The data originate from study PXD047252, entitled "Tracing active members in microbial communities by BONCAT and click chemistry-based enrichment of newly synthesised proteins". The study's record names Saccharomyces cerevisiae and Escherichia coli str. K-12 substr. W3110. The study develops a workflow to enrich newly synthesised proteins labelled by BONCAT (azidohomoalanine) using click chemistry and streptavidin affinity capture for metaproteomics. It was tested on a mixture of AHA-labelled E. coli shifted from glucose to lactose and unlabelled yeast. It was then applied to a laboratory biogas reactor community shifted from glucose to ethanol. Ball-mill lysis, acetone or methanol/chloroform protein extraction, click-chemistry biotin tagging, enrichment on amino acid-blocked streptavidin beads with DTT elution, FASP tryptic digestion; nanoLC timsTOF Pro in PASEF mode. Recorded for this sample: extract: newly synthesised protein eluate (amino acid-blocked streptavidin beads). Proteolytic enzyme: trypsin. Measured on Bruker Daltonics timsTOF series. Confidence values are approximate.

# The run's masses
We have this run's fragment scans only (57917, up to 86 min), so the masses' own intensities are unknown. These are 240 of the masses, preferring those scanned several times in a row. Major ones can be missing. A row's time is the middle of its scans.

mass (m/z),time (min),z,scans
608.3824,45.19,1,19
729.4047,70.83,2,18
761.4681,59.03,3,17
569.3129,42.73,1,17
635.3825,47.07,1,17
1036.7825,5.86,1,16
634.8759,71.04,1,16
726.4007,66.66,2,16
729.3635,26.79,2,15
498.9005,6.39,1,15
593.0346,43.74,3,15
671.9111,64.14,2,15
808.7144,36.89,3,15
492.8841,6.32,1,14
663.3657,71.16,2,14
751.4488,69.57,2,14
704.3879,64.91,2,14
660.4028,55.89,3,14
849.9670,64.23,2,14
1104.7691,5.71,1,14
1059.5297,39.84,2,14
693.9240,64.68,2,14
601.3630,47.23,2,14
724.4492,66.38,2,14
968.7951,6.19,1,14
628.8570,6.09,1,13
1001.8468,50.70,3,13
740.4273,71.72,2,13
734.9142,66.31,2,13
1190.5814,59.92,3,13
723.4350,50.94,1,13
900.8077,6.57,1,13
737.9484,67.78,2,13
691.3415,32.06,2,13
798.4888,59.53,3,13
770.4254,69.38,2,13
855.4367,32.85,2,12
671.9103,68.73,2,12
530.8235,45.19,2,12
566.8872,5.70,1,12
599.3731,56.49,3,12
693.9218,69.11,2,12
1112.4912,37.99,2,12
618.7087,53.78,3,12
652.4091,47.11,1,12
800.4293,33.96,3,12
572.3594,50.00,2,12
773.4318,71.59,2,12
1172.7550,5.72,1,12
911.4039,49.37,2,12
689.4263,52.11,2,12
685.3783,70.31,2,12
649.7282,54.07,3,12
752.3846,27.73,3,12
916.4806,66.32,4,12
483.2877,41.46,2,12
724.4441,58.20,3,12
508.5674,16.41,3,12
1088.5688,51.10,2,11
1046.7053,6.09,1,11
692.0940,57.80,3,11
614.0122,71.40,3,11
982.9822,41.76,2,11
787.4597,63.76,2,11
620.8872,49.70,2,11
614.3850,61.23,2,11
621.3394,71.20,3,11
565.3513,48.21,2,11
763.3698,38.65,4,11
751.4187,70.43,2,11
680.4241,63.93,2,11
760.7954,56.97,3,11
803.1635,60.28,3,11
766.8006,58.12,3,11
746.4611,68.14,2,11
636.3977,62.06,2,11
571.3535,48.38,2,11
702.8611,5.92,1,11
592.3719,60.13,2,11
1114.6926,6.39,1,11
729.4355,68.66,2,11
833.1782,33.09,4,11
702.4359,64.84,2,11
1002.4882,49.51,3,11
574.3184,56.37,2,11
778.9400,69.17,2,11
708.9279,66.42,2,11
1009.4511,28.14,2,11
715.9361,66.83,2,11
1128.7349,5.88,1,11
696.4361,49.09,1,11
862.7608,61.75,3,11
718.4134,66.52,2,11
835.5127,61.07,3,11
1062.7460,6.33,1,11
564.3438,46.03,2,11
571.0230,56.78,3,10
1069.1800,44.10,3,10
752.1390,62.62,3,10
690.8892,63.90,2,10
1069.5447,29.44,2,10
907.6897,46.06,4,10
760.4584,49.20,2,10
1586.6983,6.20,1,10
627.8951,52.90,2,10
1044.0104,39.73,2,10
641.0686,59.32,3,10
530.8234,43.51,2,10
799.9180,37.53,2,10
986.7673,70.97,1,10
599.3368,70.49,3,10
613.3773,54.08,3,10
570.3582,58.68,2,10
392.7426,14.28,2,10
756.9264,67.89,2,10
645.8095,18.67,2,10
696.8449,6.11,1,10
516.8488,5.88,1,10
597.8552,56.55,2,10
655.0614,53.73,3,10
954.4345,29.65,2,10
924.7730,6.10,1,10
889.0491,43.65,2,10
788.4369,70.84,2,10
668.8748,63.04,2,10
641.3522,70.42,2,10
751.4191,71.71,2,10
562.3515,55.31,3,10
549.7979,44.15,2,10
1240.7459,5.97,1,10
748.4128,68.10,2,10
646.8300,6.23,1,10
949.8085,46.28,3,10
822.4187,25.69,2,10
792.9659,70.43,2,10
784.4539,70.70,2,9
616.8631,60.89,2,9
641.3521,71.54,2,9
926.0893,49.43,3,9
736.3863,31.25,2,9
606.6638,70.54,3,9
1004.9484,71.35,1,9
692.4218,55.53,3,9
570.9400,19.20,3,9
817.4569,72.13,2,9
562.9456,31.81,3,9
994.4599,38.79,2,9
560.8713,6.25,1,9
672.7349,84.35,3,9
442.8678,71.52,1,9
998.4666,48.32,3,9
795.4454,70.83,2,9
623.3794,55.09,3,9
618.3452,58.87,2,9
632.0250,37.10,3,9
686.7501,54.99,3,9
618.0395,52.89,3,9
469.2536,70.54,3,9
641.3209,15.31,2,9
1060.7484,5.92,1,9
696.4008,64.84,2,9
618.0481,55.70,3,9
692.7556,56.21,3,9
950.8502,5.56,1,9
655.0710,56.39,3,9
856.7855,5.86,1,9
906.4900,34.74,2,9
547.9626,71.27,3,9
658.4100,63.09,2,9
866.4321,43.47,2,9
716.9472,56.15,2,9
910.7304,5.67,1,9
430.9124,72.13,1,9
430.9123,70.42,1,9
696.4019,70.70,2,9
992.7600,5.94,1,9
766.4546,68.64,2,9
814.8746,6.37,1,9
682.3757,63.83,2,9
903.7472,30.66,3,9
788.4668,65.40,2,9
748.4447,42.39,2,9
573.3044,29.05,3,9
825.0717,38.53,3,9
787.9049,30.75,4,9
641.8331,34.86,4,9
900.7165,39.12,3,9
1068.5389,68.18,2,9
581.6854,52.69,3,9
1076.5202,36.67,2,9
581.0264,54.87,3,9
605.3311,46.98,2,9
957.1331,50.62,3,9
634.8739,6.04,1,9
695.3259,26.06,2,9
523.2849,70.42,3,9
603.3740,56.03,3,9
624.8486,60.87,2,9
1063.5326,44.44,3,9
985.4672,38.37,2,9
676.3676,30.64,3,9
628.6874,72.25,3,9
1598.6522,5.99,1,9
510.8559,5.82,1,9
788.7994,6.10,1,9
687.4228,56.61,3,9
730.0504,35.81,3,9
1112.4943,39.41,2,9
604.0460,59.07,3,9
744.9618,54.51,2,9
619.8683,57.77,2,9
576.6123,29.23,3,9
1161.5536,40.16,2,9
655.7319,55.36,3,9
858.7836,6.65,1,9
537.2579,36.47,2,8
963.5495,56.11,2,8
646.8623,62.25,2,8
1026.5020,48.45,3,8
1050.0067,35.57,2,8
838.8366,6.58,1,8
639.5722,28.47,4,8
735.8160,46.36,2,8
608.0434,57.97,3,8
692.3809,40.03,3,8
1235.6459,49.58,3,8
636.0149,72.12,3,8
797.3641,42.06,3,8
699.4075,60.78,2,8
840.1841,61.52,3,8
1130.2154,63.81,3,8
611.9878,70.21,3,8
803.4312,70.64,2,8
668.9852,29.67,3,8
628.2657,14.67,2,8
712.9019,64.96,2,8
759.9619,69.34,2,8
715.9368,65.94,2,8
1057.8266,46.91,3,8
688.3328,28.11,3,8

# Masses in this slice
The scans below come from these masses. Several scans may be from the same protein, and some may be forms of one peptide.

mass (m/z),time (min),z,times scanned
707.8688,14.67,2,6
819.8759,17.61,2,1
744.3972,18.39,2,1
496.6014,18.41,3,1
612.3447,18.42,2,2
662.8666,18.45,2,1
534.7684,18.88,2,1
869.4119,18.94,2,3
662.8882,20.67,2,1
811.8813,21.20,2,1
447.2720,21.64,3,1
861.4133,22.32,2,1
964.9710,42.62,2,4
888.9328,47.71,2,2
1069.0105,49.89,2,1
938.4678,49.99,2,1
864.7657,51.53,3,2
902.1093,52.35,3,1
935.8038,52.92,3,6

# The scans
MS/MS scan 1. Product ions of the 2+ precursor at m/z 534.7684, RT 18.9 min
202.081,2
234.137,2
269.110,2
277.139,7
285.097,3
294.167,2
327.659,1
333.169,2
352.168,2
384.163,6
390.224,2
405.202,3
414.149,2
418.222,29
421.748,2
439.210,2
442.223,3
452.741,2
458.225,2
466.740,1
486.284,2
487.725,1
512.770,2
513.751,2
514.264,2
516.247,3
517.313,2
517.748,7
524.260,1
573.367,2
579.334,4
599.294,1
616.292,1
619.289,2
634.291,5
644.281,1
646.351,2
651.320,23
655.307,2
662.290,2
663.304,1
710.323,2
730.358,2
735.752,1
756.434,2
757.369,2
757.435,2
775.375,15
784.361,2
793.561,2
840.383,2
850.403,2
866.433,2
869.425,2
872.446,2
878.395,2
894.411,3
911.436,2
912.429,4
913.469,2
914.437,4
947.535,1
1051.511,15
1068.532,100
Peak annotations: 277.139 is b2-NH3, 294.167 is b2, 390.224 is b3-NH3, 418.222 is y3, 514.264 is int RLED, 634.291 is b5-NH3, 644.281 is y5-H2O, 651.320 is b5, 662.290 is y5, 757.369 is y6-H2O, 775.375 is y6, 894.411 is b7, 913.469 is y7-H2O, 914.437 is y7-NH3, 1068.532 is prec
Call: HRLEDWGR
How sure: probable, 95%
From: Small ribosomal subunit protein bS6 (rpsF, P0A4D1)

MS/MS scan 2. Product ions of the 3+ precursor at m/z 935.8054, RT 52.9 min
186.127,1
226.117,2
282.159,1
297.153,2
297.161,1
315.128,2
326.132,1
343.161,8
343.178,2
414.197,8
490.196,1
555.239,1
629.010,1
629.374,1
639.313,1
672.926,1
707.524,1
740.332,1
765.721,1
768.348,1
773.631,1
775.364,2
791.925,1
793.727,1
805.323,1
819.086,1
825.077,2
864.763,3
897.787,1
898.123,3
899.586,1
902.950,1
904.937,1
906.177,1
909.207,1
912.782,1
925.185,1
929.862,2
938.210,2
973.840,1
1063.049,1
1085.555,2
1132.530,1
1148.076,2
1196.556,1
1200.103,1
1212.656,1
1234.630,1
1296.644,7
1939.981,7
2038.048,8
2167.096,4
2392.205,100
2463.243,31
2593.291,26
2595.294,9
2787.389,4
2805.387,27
Peak annotations: 226.117 is int PQ, 297.153 is int APQ, 326.132 is b3-NH3, 343.161 is b3, 414.197 is b4, 639.313 is b6, 768.348 is b7, 864.763 is y22+++, 897.787 is y23+++, 898.123 is y23+++ isotope, 904.937 is y15-NH3++, 1148.076 is y19++, 1296.644 is y22++, 2038.048 is y17, 2167.096 is y18, 2392.205 is y20, 2463.243 is y21, 2805.387 is prec
Call: NVEAPQEVIDELETTFRFNDAVIR
How sure: probable, 90%
From: Small ribosomal subunit protein bS6 (rpsF, P0A4D1)

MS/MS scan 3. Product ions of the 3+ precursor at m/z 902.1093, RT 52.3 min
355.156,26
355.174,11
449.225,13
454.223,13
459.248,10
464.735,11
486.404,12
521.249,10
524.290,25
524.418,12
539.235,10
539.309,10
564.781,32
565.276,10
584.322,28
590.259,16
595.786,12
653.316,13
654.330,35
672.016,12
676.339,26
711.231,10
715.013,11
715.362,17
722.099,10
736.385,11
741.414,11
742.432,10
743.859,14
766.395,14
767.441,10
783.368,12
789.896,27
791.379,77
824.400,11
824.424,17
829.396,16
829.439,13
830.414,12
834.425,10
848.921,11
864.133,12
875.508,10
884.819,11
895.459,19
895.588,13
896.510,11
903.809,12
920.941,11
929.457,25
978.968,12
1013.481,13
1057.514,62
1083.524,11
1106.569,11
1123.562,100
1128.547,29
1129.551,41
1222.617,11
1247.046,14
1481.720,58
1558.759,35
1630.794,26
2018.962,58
Peak annotations: 464.735 is b8++, 524.290 is y4, 564.781 is b10++, 584.322 is b5, 653.316 is y5, 676.339 is y11++, 715.362 is b6, 766.395 is y6, 791.379 is b14++, 824.424 is y14++, 829.396 is b7, 895.459 is y7, 929.457 is y16-H2O++, 1057.514 is b9, 1123.562 is y9, 1128.547 is b10, 1222.617 is y10, 1558.759 is y13-H2O, 1630.794 is y14-NH3
Call: AHYVLMNVEAPQEVIDELETTFR
How sure: confident, 99%
From: Small ribosomal subunit protein bS6 (rpsF, P0A4D1)

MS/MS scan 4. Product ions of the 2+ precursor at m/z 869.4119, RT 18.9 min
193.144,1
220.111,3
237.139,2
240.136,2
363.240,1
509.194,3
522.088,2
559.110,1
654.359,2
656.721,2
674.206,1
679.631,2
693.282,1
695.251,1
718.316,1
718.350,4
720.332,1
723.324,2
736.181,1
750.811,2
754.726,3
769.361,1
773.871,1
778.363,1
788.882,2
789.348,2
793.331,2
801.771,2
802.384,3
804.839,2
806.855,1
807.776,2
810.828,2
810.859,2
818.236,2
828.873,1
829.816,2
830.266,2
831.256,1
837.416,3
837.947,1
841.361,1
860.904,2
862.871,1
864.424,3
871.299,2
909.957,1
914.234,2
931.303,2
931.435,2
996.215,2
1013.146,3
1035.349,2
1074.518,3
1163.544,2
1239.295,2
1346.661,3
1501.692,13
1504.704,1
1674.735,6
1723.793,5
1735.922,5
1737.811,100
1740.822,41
Peak annotations: nothing assigned
Call: unidentified

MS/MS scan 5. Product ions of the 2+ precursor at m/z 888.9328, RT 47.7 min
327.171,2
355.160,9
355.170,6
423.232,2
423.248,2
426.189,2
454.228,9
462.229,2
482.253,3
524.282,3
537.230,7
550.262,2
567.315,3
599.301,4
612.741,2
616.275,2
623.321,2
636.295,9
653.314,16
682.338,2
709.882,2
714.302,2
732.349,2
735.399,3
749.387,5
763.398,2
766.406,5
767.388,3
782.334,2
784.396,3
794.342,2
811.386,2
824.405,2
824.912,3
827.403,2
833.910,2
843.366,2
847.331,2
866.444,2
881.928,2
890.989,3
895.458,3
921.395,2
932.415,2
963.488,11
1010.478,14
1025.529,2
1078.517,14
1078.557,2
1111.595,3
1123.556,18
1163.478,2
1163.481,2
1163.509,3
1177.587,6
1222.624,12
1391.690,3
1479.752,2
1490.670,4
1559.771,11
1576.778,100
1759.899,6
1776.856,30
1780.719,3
Against scan 3, the neutral mass is about 927.46 Da lighter. Recurring here: scan 3's y4, y5, y6, y7, y9 and y10.
Peak annotations: 355.160 is int PQE, 423.232 is y3, 426.189 is b4, 454.228 is int PQEV, 524.282 is y4, 537.230 is b5-H2O, 567.315 is int PQEVI, 636.295 is b6-H2O, 653.314 is y5, 682.338 is int PQEVID, 749.387 is b7-H2O, 766.406 is y6, 767.388 is b7, 824.405 is y14++, 824.912 is y14++ isotope, 895.458 is y7, 1010.478 is y8, 1123.556 is y9, 1222.624 is y10, 1479.752 is y12, 1559.771 is y13-NH3, 1576.778 is y13, 1776.856 is prec
Call: EAPQEVIDELETTFR
How sure: confident, 99%
From: Small ribosomal subunit protein bS6 (rpsF, P0A4D1)

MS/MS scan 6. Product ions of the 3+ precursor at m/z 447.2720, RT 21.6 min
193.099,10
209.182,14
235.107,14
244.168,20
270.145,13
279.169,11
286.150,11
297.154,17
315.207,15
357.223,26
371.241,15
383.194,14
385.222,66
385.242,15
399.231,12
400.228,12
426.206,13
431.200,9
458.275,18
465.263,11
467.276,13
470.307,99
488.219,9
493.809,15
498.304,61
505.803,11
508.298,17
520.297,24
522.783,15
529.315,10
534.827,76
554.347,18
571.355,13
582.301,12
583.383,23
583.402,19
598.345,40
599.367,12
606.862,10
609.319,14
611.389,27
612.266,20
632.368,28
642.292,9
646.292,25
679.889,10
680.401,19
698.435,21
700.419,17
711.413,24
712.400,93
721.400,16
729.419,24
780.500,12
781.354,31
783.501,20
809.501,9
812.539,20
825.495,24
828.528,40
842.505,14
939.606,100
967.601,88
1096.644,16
Peak annotations: 244.168 is y2, 357.223 is a3, 385.222 is b3, 470.307 is a4, 498.304 is b4, 529.315 is y4, 611.389 is b5, 680.401 is b6-H2O, 711.413 is y6-H2O, 712.400 is y6-NH3, 729.419 is y6, 825.495 is y7-NH3, 842.505 is y7, 939.606 is a8, 967.601 is b8, 1096.644 is b9
Call: VREILSLREPK
How sure: confident, 99%
From: Hypoxanthine phosphoribosyltransferase (hpt, P0A9M2)

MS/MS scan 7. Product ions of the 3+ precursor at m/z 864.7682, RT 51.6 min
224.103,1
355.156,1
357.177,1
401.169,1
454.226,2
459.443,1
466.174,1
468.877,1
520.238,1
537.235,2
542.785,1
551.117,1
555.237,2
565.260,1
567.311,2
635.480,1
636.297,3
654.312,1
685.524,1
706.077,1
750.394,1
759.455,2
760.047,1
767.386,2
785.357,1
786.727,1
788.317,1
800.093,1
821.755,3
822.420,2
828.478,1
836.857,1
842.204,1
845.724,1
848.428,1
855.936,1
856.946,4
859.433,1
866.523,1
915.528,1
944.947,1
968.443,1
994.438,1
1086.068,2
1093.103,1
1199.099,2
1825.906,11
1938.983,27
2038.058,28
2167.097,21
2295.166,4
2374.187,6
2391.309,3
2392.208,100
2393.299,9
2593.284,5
Compared with scan 2, this peptide measures about 213.11 Da lighter. Recurring here: scan 2's y17, y18 and y20. Moved by the same mass: scan 2's b7 to 555.237 (b5 here).
Peak annotations: 357.177 is int QEV, 454.226 is int PQEV, 537.235 is b5-H2O, 555.237 is b5, 567.311 is int PQEVI, 636.297 is b6-H2O, 654.312 is b6, 767.386 is b7, 821.755 is y21+++, 855.936 is y14++, 944.947 is b16-NH3++, 994.438 is b9-NH3, 1825.906 is y15, 1938.983 is y16, 2038.058 is y17, 2167.097 is y18, 2295.166 is y19, 2374.187 is y20-H2O, 2392.208 is y20
Call: EAPQEVIDELETTFRFNDAVIR
How sure: probable, 90%
From: Small ribosomal subunit protein bS6 (rpsF, P0A4D1)

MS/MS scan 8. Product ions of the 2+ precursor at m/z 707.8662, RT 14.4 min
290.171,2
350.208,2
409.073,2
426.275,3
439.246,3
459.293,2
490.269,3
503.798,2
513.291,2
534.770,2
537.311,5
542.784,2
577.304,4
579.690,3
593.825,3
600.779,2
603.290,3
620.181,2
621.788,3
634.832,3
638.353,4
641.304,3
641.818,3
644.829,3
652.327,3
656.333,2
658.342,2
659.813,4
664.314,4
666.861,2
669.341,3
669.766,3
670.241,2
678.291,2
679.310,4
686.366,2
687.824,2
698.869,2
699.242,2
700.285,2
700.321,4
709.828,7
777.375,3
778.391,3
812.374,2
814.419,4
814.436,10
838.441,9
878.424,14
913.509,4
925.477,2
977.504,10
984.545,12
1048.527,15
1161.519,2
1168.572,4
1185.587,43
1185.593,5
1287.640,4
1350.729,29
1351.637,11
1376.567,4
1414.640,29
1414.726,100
Peak annotations: 490.269 is y4, 537.311 is b5, 577.304 is y5, 638.353 is b6, 698.869 is prec-H2O++, 777.375 is y7, 814.436 is y8-CH4SO, 838.441 is b8, 878.424 is y8, 925.477 is b9, 977.504 is y9, 1048.527 is y10, 1168.572 is y11-NH3, 1185.593 is y11, 1414.726 is prec
Call: TKHAVTEASPM[+15.9949]VK
How sure: confident, 99%
From: Small ribosomal subunit protein bS6 (rpsF, P0A4D1)

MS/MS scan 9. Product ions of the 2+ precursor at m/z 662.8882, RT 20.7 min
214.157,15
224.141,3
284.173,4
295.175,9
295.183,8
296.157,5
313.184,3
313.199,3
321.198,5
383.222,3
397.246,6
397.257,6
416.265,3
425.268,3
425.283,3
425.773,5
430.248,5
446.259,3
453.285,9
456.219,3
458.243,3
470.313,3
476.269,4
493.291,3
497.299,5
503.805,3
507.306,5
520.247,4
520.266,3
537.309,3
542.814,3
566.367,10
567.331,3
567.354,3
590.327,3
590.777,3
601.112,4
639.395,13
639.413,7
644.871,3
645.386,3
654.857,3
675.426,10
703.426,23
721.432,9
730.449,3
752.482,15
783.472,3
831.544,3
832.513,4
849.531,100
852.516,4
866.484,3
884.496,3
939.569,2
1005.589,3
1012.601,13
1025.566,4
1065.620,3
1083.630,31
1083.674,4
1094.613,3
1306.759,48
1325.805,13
Peak annotations: 214.157 is a2, 224.141 is b2-H2O, 284.173 is y2, 295.175 is b3-H2O, 296.157 is b3-NH3, 313.184 is b3, 397.257 is y3, 425.268 is y7++, 453.285 is int PINK, 458.243 is b4-H2O, 493.291 is int NKLH, 566.367 is int PINKL, 639.395 is y5, 703.426 is int PINKLH, 752.482 is y6, 832.513 is y7-NH3, 849.531 is y7, 1012.601 is y8, 1083.630 is y9
Call: QLAYPINKLHK
How sure: confident, 99%
From: Small ribosomal subunit protein bS6 (rpsF, P0A4D1)

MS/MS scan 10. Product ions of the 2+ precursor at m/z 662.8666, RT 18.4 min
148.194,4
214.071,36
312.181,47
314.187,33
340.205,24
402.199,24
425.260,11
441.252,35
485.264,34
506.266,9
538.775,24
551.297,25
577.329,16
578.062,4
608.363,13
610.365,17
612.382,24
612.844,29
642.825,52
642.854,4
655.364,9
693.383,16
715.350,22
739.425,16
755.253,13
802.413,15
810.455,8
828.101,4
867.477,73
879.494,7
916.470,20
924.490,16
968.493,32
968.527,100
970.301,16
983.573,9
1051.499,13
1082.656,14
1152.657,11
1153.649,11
Peak annotations: 312.181 is y2, 425.260 is y3, 715.350 is b8, 739.425 is y6, 810.455 is y7, 867.477 is y8, 968.527 is y9, 1152.657 is y11
Call: TAAITGAEGKIHR
How sure: confident, 99%
From: Small ribosomal subunit protein bS6 (rpsF, P0A4D1)

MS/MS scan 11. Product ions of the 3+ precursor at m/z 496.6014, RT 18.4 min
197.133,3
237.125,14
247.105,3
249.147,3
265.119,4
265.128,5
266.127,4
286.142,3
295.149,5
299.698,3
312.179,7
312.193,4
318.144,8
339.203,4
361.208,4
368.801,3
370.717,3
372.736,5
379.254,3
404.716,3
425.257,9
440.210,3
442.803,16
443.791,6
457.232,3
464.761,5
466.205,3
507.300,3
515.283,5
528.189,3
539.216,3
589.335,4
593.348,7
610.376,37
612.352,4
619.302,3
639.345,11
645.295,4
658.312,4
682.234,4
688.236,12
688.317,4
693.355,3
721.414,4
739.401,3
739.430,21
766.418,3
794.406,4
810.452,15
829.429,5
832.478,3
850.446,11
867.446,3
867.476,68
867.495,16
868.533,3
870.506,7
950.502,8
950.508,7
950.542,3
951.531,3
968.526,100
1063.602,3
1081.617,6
Compared with scan 10, the neutral mass is about 163.06 Da heavier. The peaks in common include scan 10's y2, y3, y6, y7, y8 and y9.
Peak annotations: 237.125 is a2, 247.105 is b2-H2O, 265.119 is b2, 295.149 is y2-NH3, 312.179 is y2, 318.144 is b3-H2O, 361.208 is y6-H2O++, 425.257 is y3, 593.348 is y5-NH3, 610.376 is y5, 612.352 is y12++, 721.414 is y6-H2O, 739.430 is y6, 810.452 is y7, 850.446 is y8-NH3, 867.476 is y8, 950.508 is y9-H2O, 968.526 is y9, 1063.602 is y10-H2O, 1081.617 is y10
Call: YTAAITGAEGKIHR
How sure: confident, 99%
From: Small ribosomal subunit protein bS6 (rpsF, P0A4D1)

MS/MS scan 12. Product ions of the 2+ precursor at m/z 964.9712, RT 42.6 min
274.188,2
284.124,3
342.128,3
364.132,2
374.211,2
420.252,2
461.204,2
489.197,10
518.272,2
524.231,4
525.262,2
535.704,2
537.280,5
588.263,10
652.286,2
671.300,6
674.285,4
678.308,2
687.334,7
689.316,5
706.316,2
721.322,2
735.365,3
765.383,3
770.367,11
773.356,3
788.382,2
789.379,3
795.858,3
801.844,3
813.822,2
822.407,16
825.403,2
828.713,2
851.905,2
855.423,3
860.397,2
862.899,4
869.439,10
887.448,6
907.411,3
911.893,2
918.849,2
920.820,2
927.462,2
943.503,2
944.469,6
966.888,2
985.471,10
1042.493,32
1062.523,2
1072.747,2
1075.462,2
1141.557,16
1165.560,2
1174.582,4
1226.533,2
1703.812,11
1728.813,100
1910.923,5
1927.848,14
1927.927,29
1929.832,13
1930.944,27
Peak annotations: 342.128 is int PDE, 374.211 is y3, 489.197 is int PDEF, 524.231 is b5-H2O, 537.280 is y4, 588.263 is int PDEFV, 671.300 is b6-H2O, 687.334 is int PDEFVV, 689.316 is b6, 765.383 is y6, 770.367 is b7-H2O, 788.382 is b7, 822.407 is y7, 869.439 is b8-H2O, 887.448 is b8, 944.469 is b9, 985.471 is y8, 1042.493 is y9, 1141.557 is y10, 1728.813 is y15
Call: SIPDEFVVGYGIDYAQR
How sure: confident, 99%
From: Hypoxanthine phosphoribosyltransferase (hpt, P0A9M2)

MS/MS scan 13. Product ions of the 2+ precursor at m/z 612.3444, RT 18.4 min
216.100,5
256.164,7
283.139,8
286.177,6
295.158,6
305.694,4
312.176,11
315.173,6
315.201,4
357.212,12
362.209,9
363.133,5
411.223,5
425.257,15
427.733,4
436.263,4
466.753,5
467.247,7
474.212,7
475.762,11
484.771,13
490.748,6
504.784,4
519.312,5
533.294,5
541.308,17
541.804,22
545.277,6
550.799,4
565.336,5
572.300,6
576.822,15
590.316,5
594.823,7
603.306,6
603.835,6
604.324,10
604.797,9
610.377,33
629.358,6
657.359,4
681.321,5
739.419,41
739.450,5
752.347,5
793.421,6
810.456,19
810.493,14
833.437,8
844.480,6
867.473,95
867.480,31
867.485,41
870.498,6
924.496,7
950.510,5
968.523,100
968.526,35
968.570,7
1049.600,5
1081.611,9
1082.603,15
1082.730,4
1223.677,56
Relative to scan 10, this peptide measures about 101.04 Da lighter. Shared peaks include scan 10's y2, y3, y6, y7, y8 and y9.
Peak annotations: 256.164 is b3, 286.177 is int AIT, 312.176 is y2, 357.212 is b4, 425.257 is y3, 436.263 is int GKIH, 475.762 is y9-H2O++, 484.771 is y9++, 541.308 is y10++, 576.822 is y11++, 603.835 is prec-NH3++, 610.377 is y5, 739.419 is y6, 793.421 is y7-NH3, 810.456 is y7, 867.480 is y8, 950.510 is y9-H2O, 968.526 is y9, 1081.611 is y10, 1223.677 is prec
Call: AAITGAEGKIHR
How sure: confident, 99%
From: Small ribosomal subunit protein bS6 (rpsF, P0A4D1)

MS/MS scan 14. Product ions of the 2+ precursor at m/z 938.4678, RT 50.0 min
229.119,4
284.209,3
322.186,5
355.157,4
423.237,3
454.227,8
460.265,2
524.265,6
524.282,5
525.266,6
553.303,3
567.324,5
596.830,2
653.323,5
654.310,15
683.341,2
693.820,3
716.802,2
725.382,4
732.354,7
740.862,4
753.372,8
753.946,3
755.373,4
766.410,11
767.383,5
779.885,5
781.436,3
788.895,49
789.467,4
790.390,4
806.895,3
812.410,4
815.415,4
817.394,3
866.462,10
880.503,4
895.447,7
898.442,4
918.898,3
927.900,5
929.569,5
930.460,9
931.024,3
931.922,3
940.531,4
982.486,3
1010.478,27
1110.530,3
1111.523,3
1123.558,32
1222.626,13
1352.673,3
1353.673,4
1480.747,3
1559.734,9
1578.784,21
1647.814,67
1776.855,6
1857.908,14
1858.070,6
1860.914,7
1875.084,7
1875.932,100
Relative to scan 5, this peptide measures about 99.07 Da heavier. Shared peaks include scan 5's y3, y4, y5, y6, y7, y8, y9 and y10. Shifted by that mass: scan 5's b4 to 525.266 (b5 here), b7 to 866.462 (b8 here).
Peak annotations: 229.119 is b2, 322.186 is y2, 423.237 is y3, 454.227 is int PQEV, 524.282 is y4, 525.266 is b5, 653.323 is y5, 654.310 is b6, 725.382 is a7, 753.372 is b7, 766.410 is y6, 779.885 is y13-H2O++, 788.895 is y13++, 815.415 is y14-H2O++, 866.462 is b8, 895.447 is y7, 1010.478 is y8, 1110.530 is b10, 1123.558 is y9, 1222.626 is y10, 1352.673 is b12, 1353.673 is b12 isotope, 1559.734 is y13-NH3, 1647.814 is y14, 1776.855 is y15, 1875.932 is prec
Call: VEAPQEVIDELETTFR
How sure: confident, 99%
From: Small ribosomal subunit protein bS6 (rpsF, P0A4D1)

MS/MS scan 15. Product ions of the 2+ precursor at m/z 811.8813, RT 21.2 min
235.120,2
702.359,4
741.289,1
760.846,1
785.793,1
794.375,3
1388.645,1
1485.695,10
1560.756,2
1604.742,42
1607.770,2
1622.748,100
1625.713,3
Peak annotations: 235.120 is b2, 702.359 is y6, 1388.645 is y12, 1485.695 is y13
Call: HPDQSEQVPGMIER
How sure: possible, 60%
Other candidates: anything else - possible, 40%
From: Small ribosomal subunit protein bS6 (rpsF, P0A4D1), if the peptide is right

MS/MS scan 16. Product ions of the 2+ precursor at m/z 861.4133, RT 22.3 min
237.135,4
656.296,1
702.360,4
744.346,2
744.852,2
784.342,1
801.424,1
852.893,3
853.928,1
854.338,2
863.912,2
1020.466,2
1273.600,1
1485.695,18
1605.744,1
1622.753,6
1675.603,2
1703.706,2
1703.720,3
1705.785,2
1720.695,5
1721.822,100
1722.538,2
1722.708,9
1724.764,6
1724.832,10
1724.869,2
Peak annotations: 237.135 is b2, 702.360 is y6, 801.424 is y7, 852.893 is prec-NH3++, 1020.466 is b9, 1273.600 is y11, 1485.695 is y13, 1605.744 is y14-NH3, 1622.753 is y14, 1721.822 is prec
Call: VHPDQSEQVPGMIER
How sure: probable, 90%
From: Small ribosomal subunit protein bS6 (rpsF, P0A4D1)

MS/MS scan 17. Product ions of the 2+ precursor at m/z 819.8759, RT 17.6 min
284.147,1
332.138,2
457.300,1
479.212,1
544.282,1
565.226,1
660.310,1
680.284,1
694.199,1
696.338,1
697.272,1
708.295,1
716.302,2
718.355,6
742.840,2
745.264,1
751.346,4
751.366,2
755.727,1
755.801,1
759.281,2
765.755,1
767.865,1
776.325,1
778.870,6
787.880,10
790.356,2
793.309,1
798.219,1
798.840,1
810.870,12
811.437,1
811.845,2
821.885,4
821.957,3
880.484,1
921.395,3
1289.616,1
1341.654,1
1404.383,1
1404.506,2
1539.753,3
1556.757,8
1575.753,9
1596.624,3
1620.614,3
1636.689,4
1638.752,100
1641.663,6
Peak annotations: 332.138 is b3-H2O, 565.226 is b5, 718.355 is y6, 742.840 is y13-NH3++, 751.346 is y13++, 787.880 is prec-CH4SO++, 810.870 is prec-H2O++, 921.395 is b8, 1289.616 is y11, 1638.752 is prec
Call: HPDQSEQVPGM[+15.9949]IER
How sure: possible, 40%
Other candidates: anything else - possible, 60%
From: Small ribosomal subunit protein bS6 (rpsF, P0A4D1), if the peptide is right

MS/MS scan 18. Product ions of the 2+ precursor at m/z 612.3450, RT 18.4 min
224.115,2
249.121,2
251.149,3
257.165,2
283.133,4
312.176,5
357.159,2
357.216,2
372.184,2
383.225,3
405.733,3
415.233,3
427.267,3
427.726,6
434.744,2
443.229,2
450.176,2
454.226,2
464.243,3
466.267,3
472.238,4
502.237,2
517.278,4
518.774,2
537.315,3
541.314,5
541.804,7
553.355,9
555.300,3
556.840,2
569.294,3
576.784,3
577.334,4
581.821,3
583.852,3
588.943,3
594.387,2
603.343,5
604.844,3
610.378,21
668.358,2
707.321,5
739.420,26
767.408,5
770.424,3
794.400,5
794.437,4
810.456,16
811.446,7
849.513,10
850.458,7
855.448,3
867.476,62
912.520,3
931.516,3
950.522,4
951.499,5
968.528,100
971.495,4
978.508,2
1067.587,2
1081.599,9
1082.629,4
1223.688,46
Same precursor as scan 13 and at about the same time. Recurring here: that scan's y2, y5, y6, y7, y8, y9, y10 and y10++.
Peak annotations: 251.149 is int IH, 312.176 is y2, 357.216 is b4, 405.733 is y7++, 541.314 is y10++, 553.355 is y4, 603.343 is prec-H2O++, 610.378 is y5, 739.420 is y6, 810.456 is y7, 850.458 is y8-NH3, 867.476 is y8, 912.520 is b10, 950.522 is y9-H2O, 951.499 is y9-NH3, 968.528 is y9, 1081.599 is y10, 1223.688 is prec
Call: AAITGAEGKIHR
How sure: confident, 99%
From: Small ribosomal subunit protein bS6 (rpsF, P0A4D1)

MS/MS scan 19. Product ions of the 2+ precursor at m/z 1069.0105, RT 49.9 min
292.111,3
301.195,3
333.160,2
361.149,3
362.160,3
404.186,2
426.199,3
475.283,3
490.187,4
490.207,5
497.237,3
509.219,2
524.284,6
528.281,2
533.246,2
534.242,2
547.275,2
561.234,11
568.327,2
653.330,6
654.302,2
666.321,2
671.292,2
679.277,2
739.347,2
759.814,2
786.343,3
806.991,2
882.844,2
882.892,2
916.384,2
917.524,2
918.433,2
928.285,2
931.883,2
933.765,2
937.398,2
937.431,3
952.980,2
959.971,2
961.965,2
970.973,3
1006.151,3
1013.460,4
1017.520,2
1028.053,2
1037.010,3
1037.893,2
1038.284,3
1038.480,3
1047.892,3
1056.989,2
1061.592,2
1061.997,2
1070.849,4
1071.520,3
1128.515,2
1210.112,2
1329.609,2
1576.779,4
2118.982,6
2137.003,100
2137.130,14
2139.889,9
Compared with scan 14, the neutral mass is about 261.09 Da heavier. Recurring here: scan 14's y4 and y5. Moved by the same mass: scan 14's b5 to 786.343 (b7 here).
Peak annotations: 333.160 is a3, 361.149 is b3, 426.199 is b4-CH4SO, 490.187 is b4, 497.237 is b5-CH4SO, 524.284 is y4, 561.234 is b5, 653.330 is y5, 786.343 is b7, 1037.010 is prec-CH4SO++, 1576.779 is y13, 2137.003 is prec
Call: M[+15.9949]NVEAPQEVIDELETTFR
How sure: likely, 70%
Other candidates: anything else - unlikely, 30%
From: Small ribosomal subunit protein bS6 (rpsF, P0A4D1), if the peptide is right

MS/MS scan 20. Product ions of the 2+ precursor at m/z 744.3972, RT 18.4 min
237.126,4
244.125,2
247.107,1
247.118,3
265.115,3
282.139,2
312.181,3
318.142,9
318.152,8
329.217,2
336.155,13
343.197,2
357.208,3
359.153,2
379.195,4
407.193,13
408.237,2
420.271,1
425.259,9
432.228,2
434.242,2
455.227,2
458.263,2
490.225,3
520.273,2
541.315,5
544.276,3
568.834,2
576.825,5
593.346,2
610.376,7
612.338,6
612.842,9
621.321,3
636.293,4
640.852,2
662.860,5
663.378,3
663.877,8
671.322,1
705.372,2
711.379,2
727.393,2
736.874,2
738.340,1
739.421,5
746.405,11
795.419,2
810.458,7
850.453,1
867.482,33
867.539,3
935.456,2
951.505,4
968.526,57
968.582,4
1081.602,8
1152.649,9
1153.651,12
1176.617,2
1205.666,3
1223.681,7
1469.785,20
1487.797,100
The same neutral mass as scan 11, in a different charge state and at about the same time. Shared peaks include that scan's y3, y5, y6, y7, y8, y9, y10 and y12++.
Peak annotations: 237.126 is a2, 247.107 is b2-H2O, 265.115 is b2, 312.181 is y2, 318.142 is b3-H2O, 336.155 is b3, 343.197 is int AITG, 359.153 is int TGAE, 379.195 is a4, 407.193 is b4, 408.237 is y3-NH3, 425.259 is y3, 434.242 is y8++, 520.273 is b5, 541.315 is y10++, 576.825 is y11++, 593.346 is y5-NH3, 610.376 is y5, 612.338 is y12++, 612.842 is y12++ isotope, 621.321 is b6, 662.860 is y13++, 739.421 is y6, 810.458 is y7, 850.453 is y8-NH3, 867.482 is y8, 935.456 is b10, 951.505 is y9-NH3, 968.526 is y9, 1081.602 is y10, 1152.649 is y11, 1153.651 is y11 isotope, 1176.617 is b12, 1205.666 is y12-H2O, 1223.681 is y12, 1487.797 is prec
Call: YTAAITGAEGKIHR
How sure: confident, 99%
From: Small ribosomal subunit protein bS6 (rpsF, P0A4D1)

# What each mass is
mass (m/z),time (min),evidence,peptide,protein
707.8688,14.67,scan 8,TKHAVTEASPM[+15.9949]VK,rpsF
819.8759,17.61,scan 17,HPDQSEQVPGM[+15.9949]IER (only a guess),"rpsF, if the peptide is right"
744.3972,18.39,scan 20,YTAAITGAEGKIHR,rpsF
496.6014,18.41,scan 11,YTAAITGAEGKIHR,rpsF
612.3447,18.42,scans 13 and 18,AAITGAEGKIHR,rpsF
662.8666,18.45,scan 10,TAAITGAEGKIHR,rpsF
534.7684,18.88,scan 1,HRLEDWGR,rpsF
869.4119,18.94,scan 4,unknown,-
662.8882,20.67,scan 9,QLAYPINKLHK,rpsF
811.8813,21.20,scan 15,HPDQSEQVPGMIER (uncertain),"rpsF, if the peptide is right"
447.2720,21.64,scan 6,VREILSLREPK,hpt
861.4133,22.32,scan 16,VHPDQSEQVPGMIER,rpsF
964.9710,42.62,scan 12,SIPDEFVVGYGIDYAQR,hpt
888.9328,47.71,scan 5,EAPQEVIDELETTFR,rpsF
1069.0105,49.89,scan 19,M[+15.9949]NVEAPQEVIDELETTFR (uncertain),"rpsF, if the peptide is right"
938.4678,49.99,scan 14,VEAPQEVIDELETTFR,rpsF
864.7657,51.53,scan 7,EAPQEVIDELETTFRFNDAVIR,rpsF
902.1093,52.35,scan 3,AHYVLMNVEAPQEVIDELETTFR,rpsF
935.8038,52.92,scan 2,NVEAPQEVIDELETTFRFNDAVIR,rpsF

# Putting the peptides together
- Scans 1, 2, 3, 5, 7, 8, 9, 10, 11, 13, 14, 16, 18 and 20: 12 peptides of Small ribosomal subunit protein bS6 (rpsF, P0A4D1). These scans cover residues 10-44, 46-86 and 92-104 of its 131 residues. Scans 15, 17 and 19 may belong here too.
- Scans 6 and 12: 2 peptides of Hypoxanthine phosphoribosyltransferase (hpt, P0A9M2). These scans cover residues 111-121 and 147-163 of its 178 residues.